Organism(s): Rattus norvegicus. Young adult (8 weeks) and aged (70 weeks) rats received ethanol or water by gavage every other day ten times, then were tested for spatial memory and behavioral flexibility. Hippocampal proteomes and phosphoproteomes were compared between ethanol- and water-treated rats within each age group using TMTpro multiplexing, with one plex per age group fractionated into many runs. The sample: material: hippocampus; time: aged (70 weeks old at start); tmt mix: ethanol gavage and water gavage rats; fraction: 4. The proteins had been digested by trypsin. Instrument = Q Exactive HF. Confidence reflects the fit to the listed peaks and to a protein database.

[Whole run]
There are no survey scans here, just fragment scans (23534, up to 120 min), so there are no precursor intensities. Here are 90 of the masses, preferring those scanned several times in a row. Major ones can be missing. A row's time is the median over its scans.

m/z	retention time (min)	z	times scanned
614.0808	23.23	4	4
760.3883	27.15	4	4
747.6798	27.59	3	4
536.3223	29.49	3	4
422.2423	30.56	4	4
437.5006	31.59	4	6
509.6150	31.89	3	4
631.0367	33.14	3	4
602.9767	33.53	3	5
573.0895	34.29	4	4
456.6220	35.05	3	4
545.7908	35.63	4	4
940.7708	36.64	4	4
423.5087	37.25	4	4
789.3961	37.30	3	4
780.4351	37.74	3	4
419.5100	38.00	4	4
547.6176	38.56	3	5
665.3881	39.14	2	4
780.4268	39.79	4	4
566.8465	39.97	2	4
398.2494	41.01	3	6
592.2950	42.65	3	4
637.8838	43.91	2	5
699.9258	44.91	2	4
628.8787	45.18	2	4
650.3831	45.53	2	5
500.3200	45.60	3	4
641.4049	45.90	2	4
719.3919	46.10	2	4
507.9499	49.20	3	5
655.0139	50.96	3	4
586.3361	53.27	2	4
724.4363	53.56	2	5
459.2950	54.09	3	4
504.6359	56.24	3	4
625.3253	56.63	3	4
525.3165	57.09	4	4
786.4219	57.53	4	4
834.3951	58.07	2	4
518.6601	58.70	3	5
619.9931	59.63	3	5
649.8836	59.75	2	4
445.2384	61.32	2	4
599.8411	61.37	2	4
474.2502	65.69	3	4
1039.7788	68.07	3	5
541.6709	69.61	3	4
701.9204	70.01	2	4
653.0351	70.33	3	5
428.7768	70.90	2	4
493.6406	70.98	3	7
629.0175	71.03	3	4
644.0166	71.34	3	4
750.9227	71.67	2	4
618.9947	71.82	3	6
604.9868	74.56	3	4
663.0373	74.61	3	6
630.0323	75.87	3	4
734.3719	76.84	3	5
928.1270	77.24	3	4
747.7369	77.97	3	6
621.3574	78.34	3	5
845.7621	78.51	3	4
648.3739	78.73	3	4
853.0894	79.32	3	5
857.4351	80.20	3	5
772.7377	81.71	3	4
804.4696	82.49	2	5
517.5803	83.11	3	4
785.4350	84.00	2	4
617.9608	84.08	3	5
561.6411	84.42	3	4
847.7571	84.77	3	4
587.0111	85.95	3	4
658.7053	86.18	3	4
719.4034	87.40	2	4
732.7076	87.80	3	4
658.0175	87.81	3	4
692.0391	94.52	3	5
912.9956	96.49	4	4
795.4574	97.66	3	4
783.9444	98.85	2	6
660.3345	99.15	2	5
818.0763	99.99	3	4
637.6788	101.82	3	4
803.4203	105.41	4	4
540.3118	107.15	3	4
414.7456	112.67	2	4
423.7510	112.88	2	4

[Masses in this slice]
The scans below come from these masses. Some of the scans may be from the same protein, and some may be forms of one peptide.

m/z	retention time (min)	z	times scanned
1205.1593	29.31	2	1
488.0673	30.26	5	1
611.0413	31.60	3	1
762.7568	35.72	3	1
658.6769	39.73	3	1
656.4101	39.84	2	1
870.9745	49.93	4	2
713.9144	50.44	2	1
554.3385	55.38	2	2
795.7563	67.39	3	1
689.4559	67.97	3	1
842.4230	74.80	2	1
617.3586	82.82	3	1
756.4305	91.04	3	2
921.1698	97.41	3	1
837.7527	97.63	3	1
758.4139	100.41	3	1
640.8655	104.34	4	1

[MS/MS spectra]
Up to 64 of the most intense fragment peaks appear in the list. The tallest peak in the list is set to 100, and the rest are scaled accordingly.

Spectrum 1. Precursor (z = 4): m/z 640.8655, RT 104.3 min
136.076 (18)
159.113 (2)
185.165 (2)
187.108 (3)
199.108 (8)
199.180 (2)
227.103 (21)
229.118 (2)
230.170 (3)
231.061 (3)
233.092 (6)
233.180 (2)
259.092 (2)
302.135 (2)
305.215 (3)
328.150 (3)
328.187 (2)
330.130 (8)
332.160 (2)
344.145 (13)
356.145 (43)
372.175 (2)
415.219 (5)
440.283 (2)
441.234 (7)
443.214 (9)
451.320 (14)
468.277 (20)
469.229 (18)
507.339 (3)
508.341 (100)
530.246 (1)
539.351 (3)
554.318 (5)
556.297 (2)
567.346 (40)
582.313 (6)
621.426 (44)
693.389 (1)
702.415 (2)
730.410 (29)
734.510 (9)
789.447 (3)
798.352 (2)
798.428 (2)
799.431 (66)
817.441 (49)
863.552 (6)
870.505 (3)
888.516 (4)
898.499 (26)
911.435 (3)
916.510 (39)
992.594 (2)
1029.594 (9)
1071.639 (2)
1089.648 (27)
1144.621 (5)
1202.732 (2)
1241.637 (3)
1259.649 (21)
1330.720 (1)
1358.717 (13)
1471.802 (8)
Interpretation: (tmtpro)-YVYSVLDDVIPEEILGK(tmtpro) (99%)
Protein: mitogen-activated protein kinase kinase (Map2k4, A0ABK0L269)
Fragment assignments: 136.076 is imm Y, 159.113 is internal SV-CO, 187.108 is internal SV, 199.108 is internal PE-CO, 227.103 is internal PE, 229.118 is internal LD, 231.061 is internal DD, 259.092 is internal EE, 305.215 is whole tag, 328.187 is internal VLD, 330.130 is internal DDV, 344.145 is internal LDD, 356.145 is internal PEE, 372.175 is internal EEI, 415.219 is internal SVLD, 440.283 is a1, 443.214 is internal VLDD, 451.320 is y1, 468.277 is b1, 469.229 is internal IPEE, 508.341 is y2, 539.351 is a2, 567.346 is b2, 582.313 is internal PEEIL, 621.426 is y3, 702.415 is a3, 730.410 is b3, 734.510 is y4, 789.447 is a4, 799.431 is b4-H2O, 817.441 is b4, 863.552 is y5, 888.516 is a5, 898.499 is b5-H2O, 916.510 is b5, 992.594 is y6, 1029.594 is b6, 1071.639 is y7-H2O, 1089.648 is y7, 1144.621 is b7, 1202.732 is y8, 1241.637 is b8-H2O, 1259.649 is b8, 1330.720 is a9, 1358.717 is b9, 1471.802 is b10

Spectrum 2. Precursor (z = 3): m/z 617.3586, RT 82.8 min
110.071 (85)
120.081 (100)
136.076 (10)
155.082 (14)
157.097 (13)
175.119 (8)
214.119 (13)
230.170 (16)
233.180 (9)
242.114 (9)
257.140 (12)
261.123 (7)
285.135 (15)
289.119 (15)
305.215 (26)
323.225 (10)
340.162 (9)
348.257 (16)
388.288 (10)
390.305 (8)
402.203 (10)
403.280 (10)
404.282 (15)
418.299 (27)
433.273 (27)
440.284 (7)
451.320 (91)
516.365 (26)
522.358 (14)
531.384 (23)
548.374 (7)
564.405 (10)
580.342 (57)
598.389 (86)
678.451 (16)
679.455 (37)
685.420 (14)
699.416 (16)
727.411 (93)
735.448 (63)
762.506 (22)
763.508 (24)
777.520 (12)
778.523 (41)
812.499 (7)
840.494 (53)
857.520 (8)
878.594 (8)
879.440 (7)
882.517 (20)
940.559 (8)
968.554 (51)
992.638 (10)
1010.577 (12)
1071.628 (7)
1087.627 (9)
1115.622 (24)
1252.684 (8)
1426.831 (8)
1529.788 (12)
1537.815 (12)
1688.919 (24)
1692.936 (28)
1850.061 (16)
Interpretation: (tmtpro)-QFFLQFHFK(tmtpro) (99%)
Protein: Splicing factor 3A subunit 2 (Sf3a2, Q6AXT8)
Fragment assignments: 110.071 is imm H, 120.081 is imm F, 257.140 is internal FH-CO, 285.135 is internal FH, 305.215 is whole tag, 433.273 is b1, 451.320 is y1, 580.342 is b2, 598.389 is y2, 699.416 is a3, 727.411 is b3, 735.448 is y3, 812.499 is a4, 840.494 is b4, 882.517 is y4, 940.559 is a5, 968.554 is b5, 1010.577 is y5, 1087.627 is a6, 1115.622 is b6, 1252.684 is b7, 1850.061 is parent

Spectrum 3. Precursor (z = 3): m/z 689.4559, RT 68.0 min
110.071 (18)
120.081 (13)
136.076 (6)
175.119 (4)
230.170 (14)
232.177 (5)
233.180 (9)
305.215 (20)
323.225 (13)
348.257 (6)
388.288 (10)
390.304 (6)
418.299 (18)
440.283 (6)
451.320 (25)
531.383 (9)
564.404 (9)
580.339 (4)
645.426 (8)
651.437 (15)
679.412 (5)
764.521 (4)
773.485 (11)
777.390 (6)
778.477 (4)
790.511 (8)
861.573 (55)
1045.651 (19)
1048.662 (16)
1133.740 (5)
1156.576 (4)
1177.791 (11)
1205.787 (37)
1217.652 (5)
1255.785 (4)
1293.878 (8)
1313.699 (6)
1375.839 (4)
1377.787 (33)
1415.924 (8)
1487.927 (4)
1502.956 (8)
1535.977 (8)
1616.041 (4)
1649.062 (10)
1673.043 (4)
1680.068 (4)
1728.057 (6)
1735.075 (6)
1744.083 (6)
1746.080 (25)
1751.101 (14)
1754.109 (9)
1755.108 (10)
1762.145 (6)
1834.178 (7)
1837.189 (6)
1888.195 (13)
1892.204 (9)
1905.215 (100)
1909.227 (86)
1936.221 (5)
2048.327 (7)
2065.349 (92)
Interpretation: (tmtpro)-LLNQK(tmtpro)PLSLK(tmtpro) (99%)
Protein: E3 ubiquitin-protein ligase LRSAM1 (Lrsam1, A0A8I6AEY5)
Fragment assignments: 305.215 is whole tag, 390.304 is a1, 418.299 is b1, 451.320 is y1, 531.383 is b2, 564.404 is y2, 645.426 is b3, 651.437 is y3, 764.521 is y4, 773.485 is b4, 861.573 is y5, 1177.791 is a5, 1205.787 is b5, 1293.878 is y6, 1415.924 is b7, 1502.956 is b8, 1535.977 is y8, 1616.041 is b9, 1649.062 is y9

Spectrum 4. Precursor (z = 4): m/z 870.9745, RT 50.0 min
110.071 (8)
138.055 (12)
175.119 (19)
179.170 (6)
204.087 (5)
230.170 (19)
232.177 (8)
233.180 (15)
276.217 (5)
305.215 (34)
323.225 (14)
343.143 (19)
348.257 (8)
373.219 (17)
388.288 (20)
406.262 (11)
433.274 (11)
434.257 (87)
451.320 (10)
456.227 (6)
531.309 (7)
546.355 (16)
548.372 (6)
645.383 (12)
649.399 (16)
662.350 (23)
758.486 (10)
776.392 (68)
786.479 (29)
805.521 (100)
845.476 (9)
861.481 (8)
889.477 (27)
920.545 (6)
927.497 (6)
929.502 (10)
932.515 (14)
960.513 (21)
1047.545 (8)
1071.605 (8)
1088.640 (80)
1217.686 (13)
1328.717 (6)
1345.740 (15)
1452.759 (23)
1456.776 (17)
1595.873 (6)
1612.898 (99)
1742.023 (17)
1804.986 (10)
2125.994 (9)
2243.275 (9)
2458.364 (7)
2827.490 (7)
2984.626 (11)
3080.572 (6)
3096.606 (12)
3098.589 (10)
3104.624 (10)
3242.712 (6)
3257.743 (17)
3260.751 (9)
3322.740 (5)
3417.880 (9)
Interpretation: (tmtpro)-EPMNLASQM(ox)NK(tmtpro)PGIQEPADK(tmtpro)PTR (99%)
Protein: Protein SCAI (Scai, A0A8I6GB80)
Fragment assignments: 175.119 is y1, 305.215 is whole tag, 343.143 is internal PMN, 373.219 is y3, 406.262 is a1, 434.257 is b1, 456.227 is internal PMNL, 531.309 is b2, 662.350 is b3, 776.392 is b4, 805.521 is y4, 861.481 is a5, 889.477 is b5, 920.545 is y5, 932.515 is a6, 960.513 is b6, 1047.545 is b7, 1071.605 is y7-NH3, 1088.640 is y7, 1217.686 is y8, 1328.717 is y9-NH3, 1345.740 is y9, 1595.873 is y12-NH3, 1612.898 is y12, 1804.986 is b11-CH4SO

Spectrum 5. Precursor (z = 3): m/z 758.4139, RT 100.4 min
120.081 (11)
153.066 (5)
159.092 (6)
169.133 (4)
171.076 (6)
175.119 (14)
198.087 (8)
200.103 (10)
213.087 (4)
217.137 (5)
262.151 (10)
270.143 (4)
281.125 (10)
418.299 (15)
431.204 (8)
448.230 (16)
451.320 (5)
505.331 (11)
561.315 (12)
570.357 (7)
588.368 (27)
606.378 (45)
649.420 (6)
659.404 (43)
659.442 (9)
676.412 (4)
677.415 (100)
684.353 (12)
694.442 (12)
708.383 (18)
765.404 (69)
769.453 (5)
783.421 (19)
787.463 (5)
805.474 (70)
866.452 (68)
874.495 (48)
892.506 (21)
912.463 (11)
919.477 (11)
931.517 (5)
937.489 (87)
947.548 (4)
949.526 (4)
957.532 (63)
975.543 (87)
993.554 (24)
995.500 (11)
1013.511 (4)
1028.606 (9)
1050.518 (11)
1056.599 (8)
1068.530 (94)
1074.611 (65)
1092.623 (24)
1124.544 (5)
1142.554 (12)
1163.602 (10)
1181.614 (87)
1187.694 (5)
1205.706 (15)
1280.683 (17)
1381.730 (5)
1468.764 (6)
Interpretation: (tmtpro)-LSTAQSTVLMATGFIWSR (99%)
Protein: Mitochondrial pyruvate carrier 2 (Mpc2, P38718)
Fragment assignments: 120.081 is imm F, 159.092 is imm W, 175.119 is y1, 200.103 is internal AQ, 262.151 is y2, 418.299 is b1, 431.204 is y3-NH3, 448.230 is y3, 505.331 is b2, 561.315 is y4, 588.368 is b3-H2O, 606.378 is b3, 649.420 is a4, 659.404 is b4-H2O, 677.415 is b4, 708.383 is y5, 765.404 is y6, 787.463 is b5-H2O, 805.474 is b5, 866.452 is y7, 874.495 is b6-H2O, 892.506 is b6, 919.477 is y8-H2O, 937.489 is y8, 975.543 is b7-H2O, 993.554 is b7, 1050.518 is y9-H2O, 1068.530 is y9, 1074.611 is b8-H2O, 1092.623 is b8, 1163.602 is y10-H2O, 1181.614 is y10, 1187.694 is b9-H2O, 1205.706 is b9, 1280.683 is y11, 1381.730 is y12, 1468.764 is y13

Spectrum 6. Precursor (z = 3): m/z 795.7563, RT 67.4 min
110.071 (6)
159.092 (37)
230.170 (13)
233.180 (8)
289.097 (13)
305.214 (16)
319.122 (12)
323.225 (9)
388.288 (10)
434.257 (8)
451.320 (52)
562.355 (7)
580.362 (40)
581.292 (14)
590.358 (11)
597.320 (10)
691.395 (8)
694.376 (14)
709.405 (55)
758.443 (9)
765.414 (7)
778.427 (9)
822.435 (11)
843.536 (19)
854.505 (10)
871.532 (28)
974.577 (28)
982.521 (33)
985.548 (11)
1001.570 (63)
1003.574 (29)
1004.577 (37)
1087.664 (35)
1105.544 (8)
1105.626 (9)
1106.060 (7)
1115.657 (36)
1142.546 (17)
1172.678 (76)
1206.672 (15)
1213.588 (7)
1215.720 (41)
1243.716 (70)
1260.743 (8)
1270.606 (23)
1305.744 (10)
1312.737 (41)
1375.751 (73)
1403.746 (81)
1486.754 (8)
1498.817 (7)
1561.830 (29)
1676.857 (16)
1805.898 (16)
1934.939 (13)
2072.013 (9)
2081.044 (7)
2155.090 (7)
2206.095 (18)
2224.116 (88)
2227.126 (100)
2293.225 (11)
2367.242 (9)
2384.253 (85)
Interpretation: (tmtpro)-REPALMIGAC(cam)WSEEK(tmtpro) (99%)
Protein: Calsyntenin-3 (Clstn3, Q8R553)
Fragment assignments: 159.092 is imm W, 289.097 is internal GAC(cam), 305.214 is whole tag, 451.320 is y1, 562.355 is y2-H2O, 580.362 is y2, 590.358 is b2, 691.395 is y3-H2O, 709.405 is y3, 758.443 is b4, 778.427 is y4-H2O, 843.536 is a5, 854.505 is b5-NH3, 871.532 is b5, 982.521 is y5, 985.548 is b6-NH3, 1087.664 is a7, 1115.657 is b7, 1142.546 is y6, 1172.678 is b8, 1213.588 is y7, 1215.720 is a9, 1243.716 is b9, 1270.606 is y8, 1375.751 is a10, 1403.746 is b10, 1676.857 is b12, 1805.898 is b13, 1934.939 is b14

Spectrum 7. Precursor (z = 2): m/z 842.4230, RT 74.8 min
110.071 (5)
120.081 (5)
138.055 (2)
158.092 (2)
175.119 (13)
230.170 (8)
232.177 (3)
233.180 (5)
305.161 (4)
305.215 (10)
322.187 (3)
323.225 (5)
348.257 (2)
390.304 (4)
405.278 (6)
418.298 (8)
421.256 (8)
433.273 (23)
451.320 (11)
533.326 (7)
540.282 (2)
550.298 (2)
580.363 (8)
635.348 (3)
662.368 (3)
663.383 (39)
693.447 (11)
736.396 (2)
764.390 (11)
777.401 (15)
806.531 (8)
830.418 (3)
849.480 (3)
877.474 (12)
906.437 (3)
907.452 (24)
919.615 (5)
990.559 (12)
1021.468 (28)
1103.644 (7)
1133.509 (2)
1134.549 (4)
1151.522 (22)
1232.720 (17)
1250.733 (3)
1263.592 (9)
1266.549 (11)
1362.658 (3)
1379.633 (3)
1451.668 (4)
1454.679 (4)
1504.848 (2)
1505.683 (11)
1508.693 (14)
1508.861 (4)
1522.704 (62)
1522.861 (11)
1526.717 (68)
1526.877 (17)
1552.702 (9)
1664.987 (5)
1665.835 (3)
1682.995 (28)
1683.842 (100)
Interpretation: (tmtpro)-IDEDEDLEVFR (99%)
Protein: CBY1 interacting BAR domain containing 1 (Cibar1, D3ZP87)
Fragment assignments: 120.081 is imm F, 158.092 is y1-NH3, 175.119 is y1, 305.161 is y2-NH3, 305.215 is whole tag, 322.187 is y2, 390.304 is a1, 418.298 is b1, 421.256 is y3, 533.326 is b2, 550.298 is y4, 662.368 is b3, 663.383 is y5, 777.401 is b4, 906.437 is b5, 907.452 is y7, 1021.468 is b6, 1133.509 is y9-H2O, 1134.549 is b7, 1151.522 is y9, 1263.592 is b8, 1266.549 is y10, 1362.658 is b9, 1683.842 is parent

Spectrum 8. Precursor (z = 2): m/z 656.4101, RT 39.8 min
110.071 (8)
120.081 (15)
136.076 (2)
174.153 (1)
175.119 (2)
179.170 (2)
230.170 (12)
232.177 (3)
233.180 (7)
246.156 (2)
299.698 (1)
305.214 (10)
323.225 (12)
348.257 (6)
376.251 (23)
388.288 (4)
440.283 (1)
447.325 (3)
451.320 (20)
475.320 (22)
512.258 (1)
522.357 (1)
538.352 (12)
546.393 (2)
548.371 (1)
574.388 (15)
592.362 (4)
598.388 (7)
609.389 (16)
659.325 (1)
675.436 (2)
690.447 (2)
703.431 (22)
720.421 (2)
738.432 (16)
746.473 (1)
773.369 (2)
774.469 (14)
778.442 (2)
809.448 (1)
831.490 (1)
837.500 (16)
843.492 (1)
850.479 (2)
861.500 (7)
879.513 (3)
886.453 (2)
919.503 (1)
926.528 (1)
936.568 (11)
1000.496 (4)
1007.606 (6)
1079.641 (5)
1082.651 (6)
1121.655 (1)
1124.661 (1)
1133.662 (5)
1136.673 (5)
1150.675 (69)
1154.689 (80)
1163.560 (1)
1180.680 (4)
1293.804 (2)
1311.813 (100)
Interpretation: (tmtpro)-AVVEASK(tmtpro) (99%)
Protein: Copine-1 (Cpne1, D4A1R8)
Fragment assignments: 305.214 is whole tag, 348.257 is a1, 376.251 is b1, 447.325 is a2, 451.320 is y1, 475.320 is b2, 538.352 is y2, 546.393 is a3, 574.388 is b3, 592.362 is y3-NH3, 609.389 is y3, 675.436 is a4, 703.431 is b4, 720.421 is y4-H2O, 738.432 is y4, 746.473 is a5, 774.469 is b5, 837.500 is y5, 843.492 is b6-H2O, 861.500 is b6, 936.568 is y6, 1311.813 is parent

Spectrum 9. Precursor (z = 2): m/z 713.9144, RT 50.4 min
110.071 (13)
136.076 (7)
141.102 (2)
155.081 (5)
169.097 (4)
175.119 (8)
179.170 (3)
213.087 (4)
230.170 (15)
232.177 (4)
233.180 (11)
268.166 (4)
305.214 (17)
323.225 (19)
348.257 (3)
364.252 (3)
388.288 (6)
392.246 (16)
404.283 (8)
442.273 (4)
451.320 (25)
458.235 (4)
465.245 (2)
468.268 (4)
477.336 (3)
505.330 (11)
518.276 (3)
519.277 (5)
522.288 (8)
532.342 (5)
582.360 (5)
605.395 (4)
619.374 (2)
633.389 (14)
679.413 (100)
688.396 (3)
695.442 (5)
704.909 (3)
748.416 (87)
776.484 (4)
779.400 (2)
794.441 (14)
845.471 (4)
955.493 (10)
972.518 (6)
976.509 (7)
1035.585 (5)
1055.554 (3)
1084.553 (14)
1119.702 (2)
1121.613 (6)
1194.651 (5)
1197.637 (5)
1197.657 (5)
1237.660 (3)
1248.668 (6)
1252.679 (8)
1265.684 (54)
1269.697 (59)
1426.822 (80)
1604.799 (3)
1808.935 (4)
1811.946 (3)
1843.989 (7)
Interpretation: (tmtpro)-SLQDPMK(tmtpro) (99%)
Protein: Islet cell autoantigen 1 (Ica1, Q63054)
Fragment assignments: 305.214 is whole tag, 364.252 is a1, 392.246 is b1, 451.320 is y1, 477.336 is a2, 505.330 is b2, 582.360 is y2, 605.395 is a3, 633.389 is b3, 679.413 is y3, 704.909 is parent-H2O^2, 748.416 is b4, 794.441 is y4, 845.471 is b5, 976.509 is b6, 1035.585 is y6, 1426.822 is parent

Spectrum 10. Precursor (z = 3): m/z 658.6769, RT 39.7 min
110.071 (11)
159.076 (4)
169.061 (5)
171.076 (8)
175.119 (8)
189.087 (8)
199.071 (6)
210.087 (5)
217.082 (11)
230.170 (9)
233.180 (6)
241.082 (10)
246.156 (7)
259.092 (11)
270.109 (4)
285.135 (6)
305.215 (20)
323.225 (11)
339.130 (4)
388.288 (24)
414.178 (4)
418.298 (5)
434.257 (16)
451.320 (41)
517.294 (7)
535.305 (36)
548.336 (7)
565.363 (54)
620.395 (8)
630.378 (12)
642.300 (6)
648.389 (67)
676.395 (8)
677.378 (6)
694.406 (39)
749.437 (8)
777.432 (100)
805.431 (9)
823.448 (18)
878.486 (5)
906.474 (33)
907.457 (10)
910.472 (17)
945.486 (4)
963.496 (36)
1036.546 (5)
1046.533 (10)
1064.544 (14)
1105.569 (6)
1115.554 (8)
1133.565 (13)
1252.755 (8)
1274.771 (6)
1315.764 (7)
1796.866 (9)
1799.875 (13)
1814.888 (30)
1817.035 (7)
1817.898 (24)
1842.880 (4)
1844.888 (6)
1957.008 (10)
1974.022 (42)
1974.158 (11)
Interpretation: (tmtpro)-ETLEEGTSEENK(tmtpro) (99%)
Protein: General transcription factor IIIC subunit 3 (Gtf3c3, D4A7Q9)
Fragment assignments: 159.076 is internal GT, 171.076 is internal TS-H2O, 189.087 is internal TS, 199.071 is internal SE-H2O, 217.082 is internal SE, 241.082 is internal EE-H2O, 259.092 is internal EE, 305.215 is whole tag, 434.257 is b1, 451.320 is y1, 517.294 is b2-H2O, 535.305 is b2, 548.336 is y2-NH3, 565.363 is y2, 620.395 is a3, 630.378 is b3-H2O, 648.389 is b3, 676.395 is y3-H2O, 677.378 is y3-NH3, 694.406 is y3, 749.437 is a4, 777.432 is b4, 805.431 is y4-H2O, 823.448 is y4, 906.474 is b5, 910.472 is y5, 945.486 is b6-H2O, 963.496 is b6, 1036.546 is a7, 1046.533 is b7-H2O, 1064.544 is b7, 1133.565 is b8-H2O, 1974.022 is parent

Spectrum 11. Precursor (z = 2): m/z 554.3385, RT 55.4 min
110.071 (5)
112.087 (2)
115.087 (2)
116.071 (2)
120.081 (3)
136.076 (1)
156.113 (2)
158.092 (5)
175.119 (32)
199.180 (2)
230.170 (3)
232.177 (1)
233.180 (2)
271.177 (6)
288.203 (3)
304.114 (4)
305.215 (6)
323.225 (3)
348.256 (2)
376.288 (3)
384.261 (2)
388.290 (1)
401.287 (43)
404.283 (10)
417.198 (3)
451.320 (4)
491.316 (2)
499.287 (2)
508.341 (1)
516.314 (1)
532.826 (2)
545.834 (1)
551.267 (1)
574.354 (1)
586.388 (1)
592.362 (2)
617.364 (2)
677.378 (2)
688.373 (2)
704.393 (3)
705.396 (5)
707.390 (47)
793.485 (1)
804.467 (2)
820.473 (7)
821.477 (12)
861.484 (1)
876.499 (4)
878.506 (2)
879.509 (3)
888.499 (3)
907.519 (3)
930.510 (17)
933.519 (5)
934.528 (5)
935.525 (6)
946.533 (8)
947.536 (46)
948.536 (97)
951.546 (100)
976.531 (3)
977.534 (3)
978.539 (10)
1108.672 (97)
Interpretation: (tmtpro)-VSTDLLR (99%)
Protein: Serine/threonine-protein phosphatase PGAM5, mitochondrial (Pgam5, Q562B5)
Fragment assignments: 112.087 is imm R-NH3, 158.092 is y1-NH3, 175.119 is y1, 271.177 is y2-NH3, 288.203 is y2, 304.114 is internal STD, 305.215 is whole tag, 376.288 is a1, 384.261 is y3-NH3, 401.287 is y3, 404.283 is b1, 417.198 is internal STDL, 491.316 is b2, 499.287 is y4-NH3, 516.314 is y4, 574.354 is b3-H2O, 592.362 is b3, 617.364 is y5, 704.393 is y6, 707.390 is b4, 820.473 is b5

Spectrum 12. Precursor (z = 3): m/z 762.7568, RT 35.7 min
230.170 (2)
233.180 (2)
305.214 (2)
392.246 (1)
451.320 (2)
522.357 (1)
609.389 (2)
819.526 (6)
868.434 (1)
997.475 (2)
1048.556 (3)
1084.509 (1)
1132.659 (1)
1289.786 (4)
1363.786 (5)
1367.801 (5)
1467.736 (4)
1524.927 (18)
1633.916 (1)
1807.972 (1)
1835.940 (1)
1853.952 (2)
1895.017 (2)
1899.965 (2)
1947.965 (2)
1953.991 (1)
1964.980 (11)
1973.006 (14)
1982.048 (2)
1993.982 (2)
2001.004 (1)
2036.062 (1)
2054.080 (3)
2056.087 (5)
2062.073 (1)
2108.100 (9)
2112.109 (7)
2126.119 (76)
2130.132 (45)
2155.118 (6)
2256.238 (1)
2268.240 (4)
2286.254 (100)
Interpretation: (tmtpro)-SSSSSQESLNRPLSAK(tmtpro) (90%)
Protein: Cytoplasmic linker associated protein 1 (Clasp1, F1LNR1)
Fragment assignments: 305.214 is whole tag, 392.246 is b1, 451.320 is y1, 522.357 is y2, 609.389 is y3, 819.526 is y5, 868.434 is b6, 997.475 is b7, 1084.509 is b8, 1289.786 is y9, 1467.736 is b11, 1633.916 is y12, 1807.972 is y14, 1835.940 is b15, 1895.017 is y15, 2286.254 is parent

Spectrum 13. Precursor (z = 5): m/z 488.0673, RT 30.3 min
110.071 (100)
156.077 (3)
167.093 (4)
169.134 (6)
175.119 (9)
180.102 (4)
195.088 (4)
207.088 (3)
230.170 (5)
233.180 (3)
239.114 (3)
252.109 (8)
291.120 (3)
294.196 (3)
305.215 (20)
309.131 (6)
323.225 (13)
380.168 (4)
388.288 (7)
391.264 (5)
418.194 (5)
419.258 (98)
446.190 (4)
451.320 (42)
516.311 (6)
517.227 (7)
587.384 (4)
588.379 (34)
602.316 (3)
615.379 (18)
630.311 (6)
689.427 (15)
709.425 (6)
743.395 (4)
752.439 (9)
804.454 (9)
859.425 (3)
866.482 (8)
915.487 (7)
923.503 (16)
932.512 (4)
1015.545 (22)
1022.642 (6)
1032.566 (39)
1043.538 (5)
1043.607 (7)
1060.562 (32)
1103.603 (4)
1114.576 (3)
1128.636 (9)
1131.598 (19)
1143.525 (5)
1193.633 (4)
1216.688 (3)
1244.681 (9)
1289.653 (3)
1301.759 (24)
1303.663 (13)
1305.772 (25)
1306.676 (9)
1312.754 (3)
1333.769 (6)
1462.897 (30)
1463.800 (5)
Interpretation: (tmtpro)-NPVHNGHALLM(ox)QDTHK(tmtpro) (99%)
Protein: Bifunctional 3'-phosphoadenosine 5'-phosphosulfate synthase 1 (Papss1, A0A0G2K0L0)
Fragment assignments: 110.071 is imm H, 167.093 is internal GH-CO, 195.088 is internal GH, 239.114 is internal TH, 252.109 is internal HN, 305.215 is whole tag, 309.131 is internal HNG, 380.168 is internal NGHA, 391.264 is a1, 419.258 is b1, 446.190 is internal HNGH, 451.320 is y1, 516.311 is b2, 587.384 is a3, 588.379 is y2, 615.379 is b3, 689.427 is y3, 752.439 is b4, 804.454 is y4, 866.482 is b5, 915.487 is y5-NH3, 923.503 is b6, 932.512 is y5, 1015.545 is y6-CH4SO, 1032.566 is a7, 1043.538 is b7-NH3, 1060.562 is b7, 1103.603 is a8, 1114.576 is b8-NH3, 1128.636 is y7-CH4SO, 1131.598 is b8, 1216.688 is a9, 1244.681 is b9, 1312.754 is y9-CH4SO

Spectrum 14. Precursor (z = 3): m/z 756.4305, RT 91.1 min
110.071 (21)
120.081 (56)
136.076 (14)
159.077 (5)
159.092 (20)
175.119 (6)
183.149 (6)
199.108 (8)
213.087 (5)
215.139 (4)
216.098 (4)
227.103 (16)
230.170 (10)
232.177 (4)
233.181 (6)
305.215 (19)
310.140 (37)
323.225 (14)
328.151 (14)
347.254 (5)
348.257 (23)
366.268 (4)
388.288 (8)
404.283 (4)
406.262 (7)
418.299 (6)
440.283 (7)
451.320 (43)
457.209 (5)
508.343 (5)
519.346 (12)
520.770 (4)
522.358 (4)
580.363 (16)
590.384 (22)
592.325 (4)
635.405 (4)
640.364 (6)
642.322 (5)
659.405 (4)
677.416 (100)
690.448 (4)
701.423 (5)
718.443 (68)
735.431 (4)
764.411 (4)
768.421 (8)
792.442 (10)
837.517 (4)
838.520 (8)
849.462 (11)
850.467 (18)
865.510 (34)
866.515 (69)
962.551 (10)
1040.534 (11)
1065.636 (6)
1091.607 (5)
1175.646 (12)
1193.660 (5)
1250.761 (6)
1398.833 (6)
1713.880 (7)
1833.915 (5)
Interpretation: (tmtpro)-TLAQFPETLLGDPEK(tmtpro) (99%)
Protein: Potassium voltage-gated channel subfamily A member 4 (Kcna4, P15385)
Fragment assignments: 120.081 is imm F, 199.108 is internal PE-CO, 213.087 is internal DP, 215.139 is internal TL, 227.103 is internal PE, 305.215 is whole tag, 310.140 is internal PET-H2O, 328.151 is internal PET, 406.262 is b1, 451.320 is y1, 519.346 is b2, 580.363 is y2, 590.384 is b3, 659.405 is y3-H2O, 677.416 is y3, 690.448 is a4, 718.443 is b4, 792.442 is y4, 837.517 is a5, 849.462 is y5, 865.510 is b5, 1091.607 is b7

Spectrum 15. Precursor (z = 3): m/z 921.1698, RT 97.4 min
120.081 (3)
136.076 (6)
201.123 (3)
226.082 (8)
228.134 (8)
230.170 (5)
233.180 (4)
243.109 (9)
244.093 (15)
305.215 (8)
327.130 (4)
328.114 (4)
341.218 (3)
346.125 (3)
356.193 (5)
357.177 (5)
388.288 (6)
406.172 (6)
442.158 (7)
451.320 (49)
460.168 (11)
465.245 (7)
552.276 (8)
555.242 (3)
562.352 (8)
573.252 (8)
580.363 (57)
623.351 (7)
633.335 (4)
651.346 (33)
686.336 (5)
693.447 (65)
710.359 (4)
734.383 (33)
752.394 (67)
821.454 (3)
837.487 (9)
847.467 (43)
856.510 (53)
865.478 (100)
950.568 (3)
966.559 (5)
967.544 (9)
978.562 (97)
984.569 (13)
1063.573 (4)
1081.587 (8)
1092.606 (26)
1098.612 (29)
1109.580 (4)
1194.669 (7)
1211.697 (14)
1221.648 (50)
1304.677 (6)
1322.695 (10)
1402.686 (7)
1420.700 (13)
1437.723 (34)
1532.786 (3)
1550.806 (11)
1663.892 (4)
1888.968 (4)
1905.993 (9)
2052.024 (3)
Interpretation: (tmtpro)-C(cam)SVTLLNETDILNQYLEK(tmtpro) (99%)
Protein: a variant or close relative of Metastasis-associated protein MTA1 (Mta1, Q62599)
Fragment assignments: 136.076 is imm Y, 201.123 is internal VT, 226.082 is internal NE-H2O, 228.134 is internal LN, 243.109 is internal NQ, 244.093 is internal NE, 305.215 is whole tag, 328.114 is internal ETD-H2O, 341.218 is internal LLN, 346.125 is internal ETD, 356.193 is internal LNQ, 357.177 is internal LNE, 406.172 is internal NQY, 451.320 is y1, 460.168 is internal NETD, 465.245 is b1, 552.276 is b2, 562.352 is y2-H2O, 580.363 is y2, 623.351 is a3, 633.335 is b3-H2O, 651.346 is b3, 693.447 is y3, 734.383 is b4-H2O, 752.394 is b4, 837.487 is a5, 847.467 is b5-H2O, 856.510 is y4, 865.478 is b5, 950.568 is a6, 966.559 is y5-H2O, 967.544 is y5-NH3, 978.562 is b6, 984.569 is y5, 1081.587 is y6-NH3, 1092.606 is b7, 1098.612 is y6, 1194.669 is y7-NH3, 1211.697 is y7, 1221.648 is b8, 1304.677 is b9-H2O, 1322.695 is b9, 1420.700 is b10-NH3, 1437.723 is b10, 1532.786 is b11-H2O, 1550.806 is b11, 1663.892 is b12, 1888.968 is b14-NH3, 1905.993 is b14, 2052.024 is b15-NH3

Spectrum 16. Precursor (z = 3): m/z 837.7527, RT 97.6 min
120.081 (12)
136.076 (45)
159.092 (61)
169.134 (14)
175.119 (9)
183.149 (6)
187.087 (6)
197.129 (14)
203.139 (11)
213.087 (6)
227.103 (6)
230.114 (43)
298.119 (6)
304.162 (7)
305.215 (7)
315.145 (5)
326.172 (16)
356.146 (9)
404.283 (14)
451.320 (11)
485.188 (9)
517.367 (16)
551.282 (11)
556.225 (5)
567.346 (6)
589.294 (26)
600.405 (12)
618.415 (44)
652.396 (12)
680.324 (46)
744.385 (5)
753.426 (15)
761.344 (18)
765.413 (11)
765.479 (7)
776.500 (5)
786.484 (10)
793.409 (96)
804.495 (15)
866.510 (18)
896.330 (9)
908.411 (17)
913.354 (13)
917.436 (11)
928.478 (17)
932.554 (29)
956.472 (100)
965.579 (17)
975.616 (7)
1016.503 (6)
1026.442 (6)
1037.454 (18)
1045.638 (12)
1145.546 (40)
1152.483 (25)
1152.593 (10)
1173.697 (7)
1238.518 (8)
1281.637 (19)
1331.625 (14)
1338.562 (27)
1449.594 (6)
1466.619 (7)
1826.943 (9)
Interpretation: (tmtpro)-VLTWQLQWDEFGDGVEER (99%)
Protein: FHF complex subunit HOOK-interacting protein 1B (Fhip1b, Q66H54)
Fragment assignments: 120.081 is imm F, 159.092 is imm W, 175.119 is y1, 304.162 is y2, 305.215 is whole tag, 404.283 is b1, 517.367 is b2, 589.294 is y5, 600.405 is b3-H2O, 618.415 is b3, 761.344 is y7, 776.500 is a4, 786.484 is b4-H2O, 804.495 is b4, 908.411 is y8, 932.554 is b5, 1037.454 is y9, 1045.638 is b6, 1152.483 is y10, 1173.697 is b7, 1338.562 is y11, 1449.594 is y12-NH3, 1466.619 is y12

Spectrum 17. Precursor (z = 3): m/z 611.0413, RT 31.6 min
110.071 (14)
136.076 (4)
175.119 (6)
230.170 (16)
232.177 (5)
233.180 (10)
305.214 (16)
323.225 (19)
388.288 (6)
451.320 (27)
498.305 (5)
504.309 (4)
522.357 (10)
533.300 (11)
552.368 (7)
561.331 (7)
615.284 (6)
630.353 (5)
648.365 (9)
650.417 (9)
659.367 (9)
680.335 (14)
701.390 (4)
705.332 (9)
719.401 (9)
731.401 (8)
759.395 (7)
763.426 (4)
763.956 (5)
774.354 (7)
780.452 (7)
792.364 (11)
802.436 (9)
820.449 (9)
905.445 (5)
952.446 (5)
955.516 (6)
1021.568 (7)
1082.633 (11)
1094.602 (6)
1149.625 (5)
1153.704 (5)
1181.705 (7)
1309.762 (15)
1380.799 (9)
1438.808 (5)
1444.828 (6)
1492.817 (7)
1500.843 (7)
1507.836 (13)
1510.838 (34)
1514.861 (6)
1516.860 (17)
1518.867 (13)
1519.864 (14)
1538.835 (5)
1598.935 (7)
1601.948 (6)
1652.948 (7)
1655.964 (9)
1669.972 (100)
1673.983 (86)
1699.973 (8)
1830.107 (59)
Interpretation: (tmtpro)-K(tmtpro)EESVQAK(tmtpro) (90%)
Protein: La-related protein 7 (Larp7, Q5XI01)
Fragment assignments: 305.214 is whole tag, 451.320 is y1, 498.305 is b3^2, 522.357 is y2, 650.417 is y3, 1082.633 is b4, 1094.602 is y7, 1153.704 is a5, 1181.705 is b5, 1309.762 is b6, 1380.799 is b7

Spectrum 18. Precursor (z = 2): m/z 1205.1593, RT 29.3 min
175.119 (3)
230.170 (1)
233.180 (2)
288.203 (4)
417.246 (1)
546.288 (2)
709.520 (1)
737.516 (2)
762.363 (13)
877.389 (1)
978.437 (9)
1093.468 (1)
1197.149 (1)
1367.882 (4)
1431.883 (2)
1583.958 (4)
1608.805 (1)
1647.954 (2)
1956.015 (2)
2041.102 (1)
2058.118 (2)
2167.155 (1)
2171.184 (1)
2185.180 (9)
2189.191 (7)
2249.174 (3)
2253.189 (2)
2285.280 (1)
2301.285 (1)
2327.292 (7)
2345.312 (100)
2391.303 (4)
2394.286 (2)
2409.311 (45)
Interpretation: (tmtpro)-K(tmtpro)M(ox)K(tmtpro)DTDSEEEIR (99%)
Protein: Calmodulin-1 (Calm1, P0DP29) (or a close relative)
Fragment assignments: 175.119 is y1, 288.203 is y2, 417.246 is y3, 546.288 is y4, 709.520 is a1, 737.516 is b1, 762.363 is y6, 877.389 is y7, 978.437 is y8, 1093.468 is y9, 1367.882 is b4-CH4SO, 1431.883 is b4, 1583.958 is b6-CH4SO, 1608.805 is y11-CH4SO, 1647.954 is b6, 2058.118 is b10-CH4SO, 2409.311 is parent

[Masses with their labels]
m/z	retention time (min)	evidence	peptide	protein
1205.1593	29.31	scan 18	(tmtpro)-K(tmtpro)M(ox)K(tmtpro)DTDSEEEIR	Calm1 (or a close relative)
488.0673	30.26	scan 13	(tmtpro)-NPVHNGHALLM(ox)QDTHK(tmtpro)	Papss1
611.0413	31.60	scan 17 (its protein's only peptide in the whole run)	(tmtpro)-K(tmtpro)EESVQAK(tmtpro)	Larp7 (rests on one peptide)
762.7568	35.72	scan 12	(tmtpro)-SSSSSQESLNRPLSAK(tmtpro)	Clasp1
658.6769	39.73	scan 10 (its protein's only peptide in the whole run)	(tmtpro)-ETLEEGTSEENK(tmtpro)	Gtf3c3 (rests on one peptide)
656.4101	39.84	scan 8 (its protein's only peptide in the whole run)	(tmtpro)-AVVEASK(tmtpro)	Cpne1 (rests on one peptide)
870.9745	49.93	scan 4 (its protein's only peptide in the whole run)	(tmtpro)-EPMNLASQM(ox)NK(tmtpro)PGIQEPADK(tmtpro)PTR	Scai (rests on one peptide)
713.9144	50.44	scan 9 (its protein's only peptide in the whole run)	(tmtpro)-SLQDPMK(tmtpro)	Ica1 (rests on one peptide)
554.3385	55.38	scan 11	(tmtpro)-VSTDLLR	Pgam5
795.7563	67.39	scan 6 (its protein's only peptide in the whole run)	(tmtpro)-REPALMIGAC(cam)WSEEK(tmtpro)	Clstn3 (rests on one peptide)
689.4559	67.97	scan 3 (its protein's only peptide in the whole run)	(tmtpro)-LLNQK(tmtpro)PLSLK(tmtpro)	Lrsam1 (rests on one peptide)
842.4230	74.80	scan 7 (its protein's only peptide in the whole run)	(tmtpro)-IDEDEDLEVFR	Cibar1 (rests on one peptide)
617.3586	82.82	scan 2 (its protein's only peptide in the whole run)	(tmtpro)-QFFLQFHFK(tmtpro)	Sf3a2 (rests on one peptide)
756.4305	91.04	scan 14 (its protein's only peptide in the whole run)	(tmtpro)-TLAQFPETLLGDPEK(tmtpro)	Kcna4 (rests on one peptide)
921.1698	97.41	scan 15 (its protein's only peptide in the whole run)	(tmtpro)-C(cam)SVTLLNETDILNQYLEK(tmtpro)	a variant or close relative of Mta1 (rests on one peptide)
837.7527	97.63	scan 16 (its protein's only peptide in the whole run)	(tmtpro)-VLTWQLQWDEFGDGVEER	Fhip1b (rests on one peptide)
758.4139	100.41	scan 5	(tmtpro)-LSTAQSTVLMATGFIWSR	Mpc2
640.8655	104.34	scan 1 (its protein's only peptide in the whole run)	(tmtpro)-YVYSVLDDVIPEEILGK(tmtpro)	Map2k4 (rests on one peptide)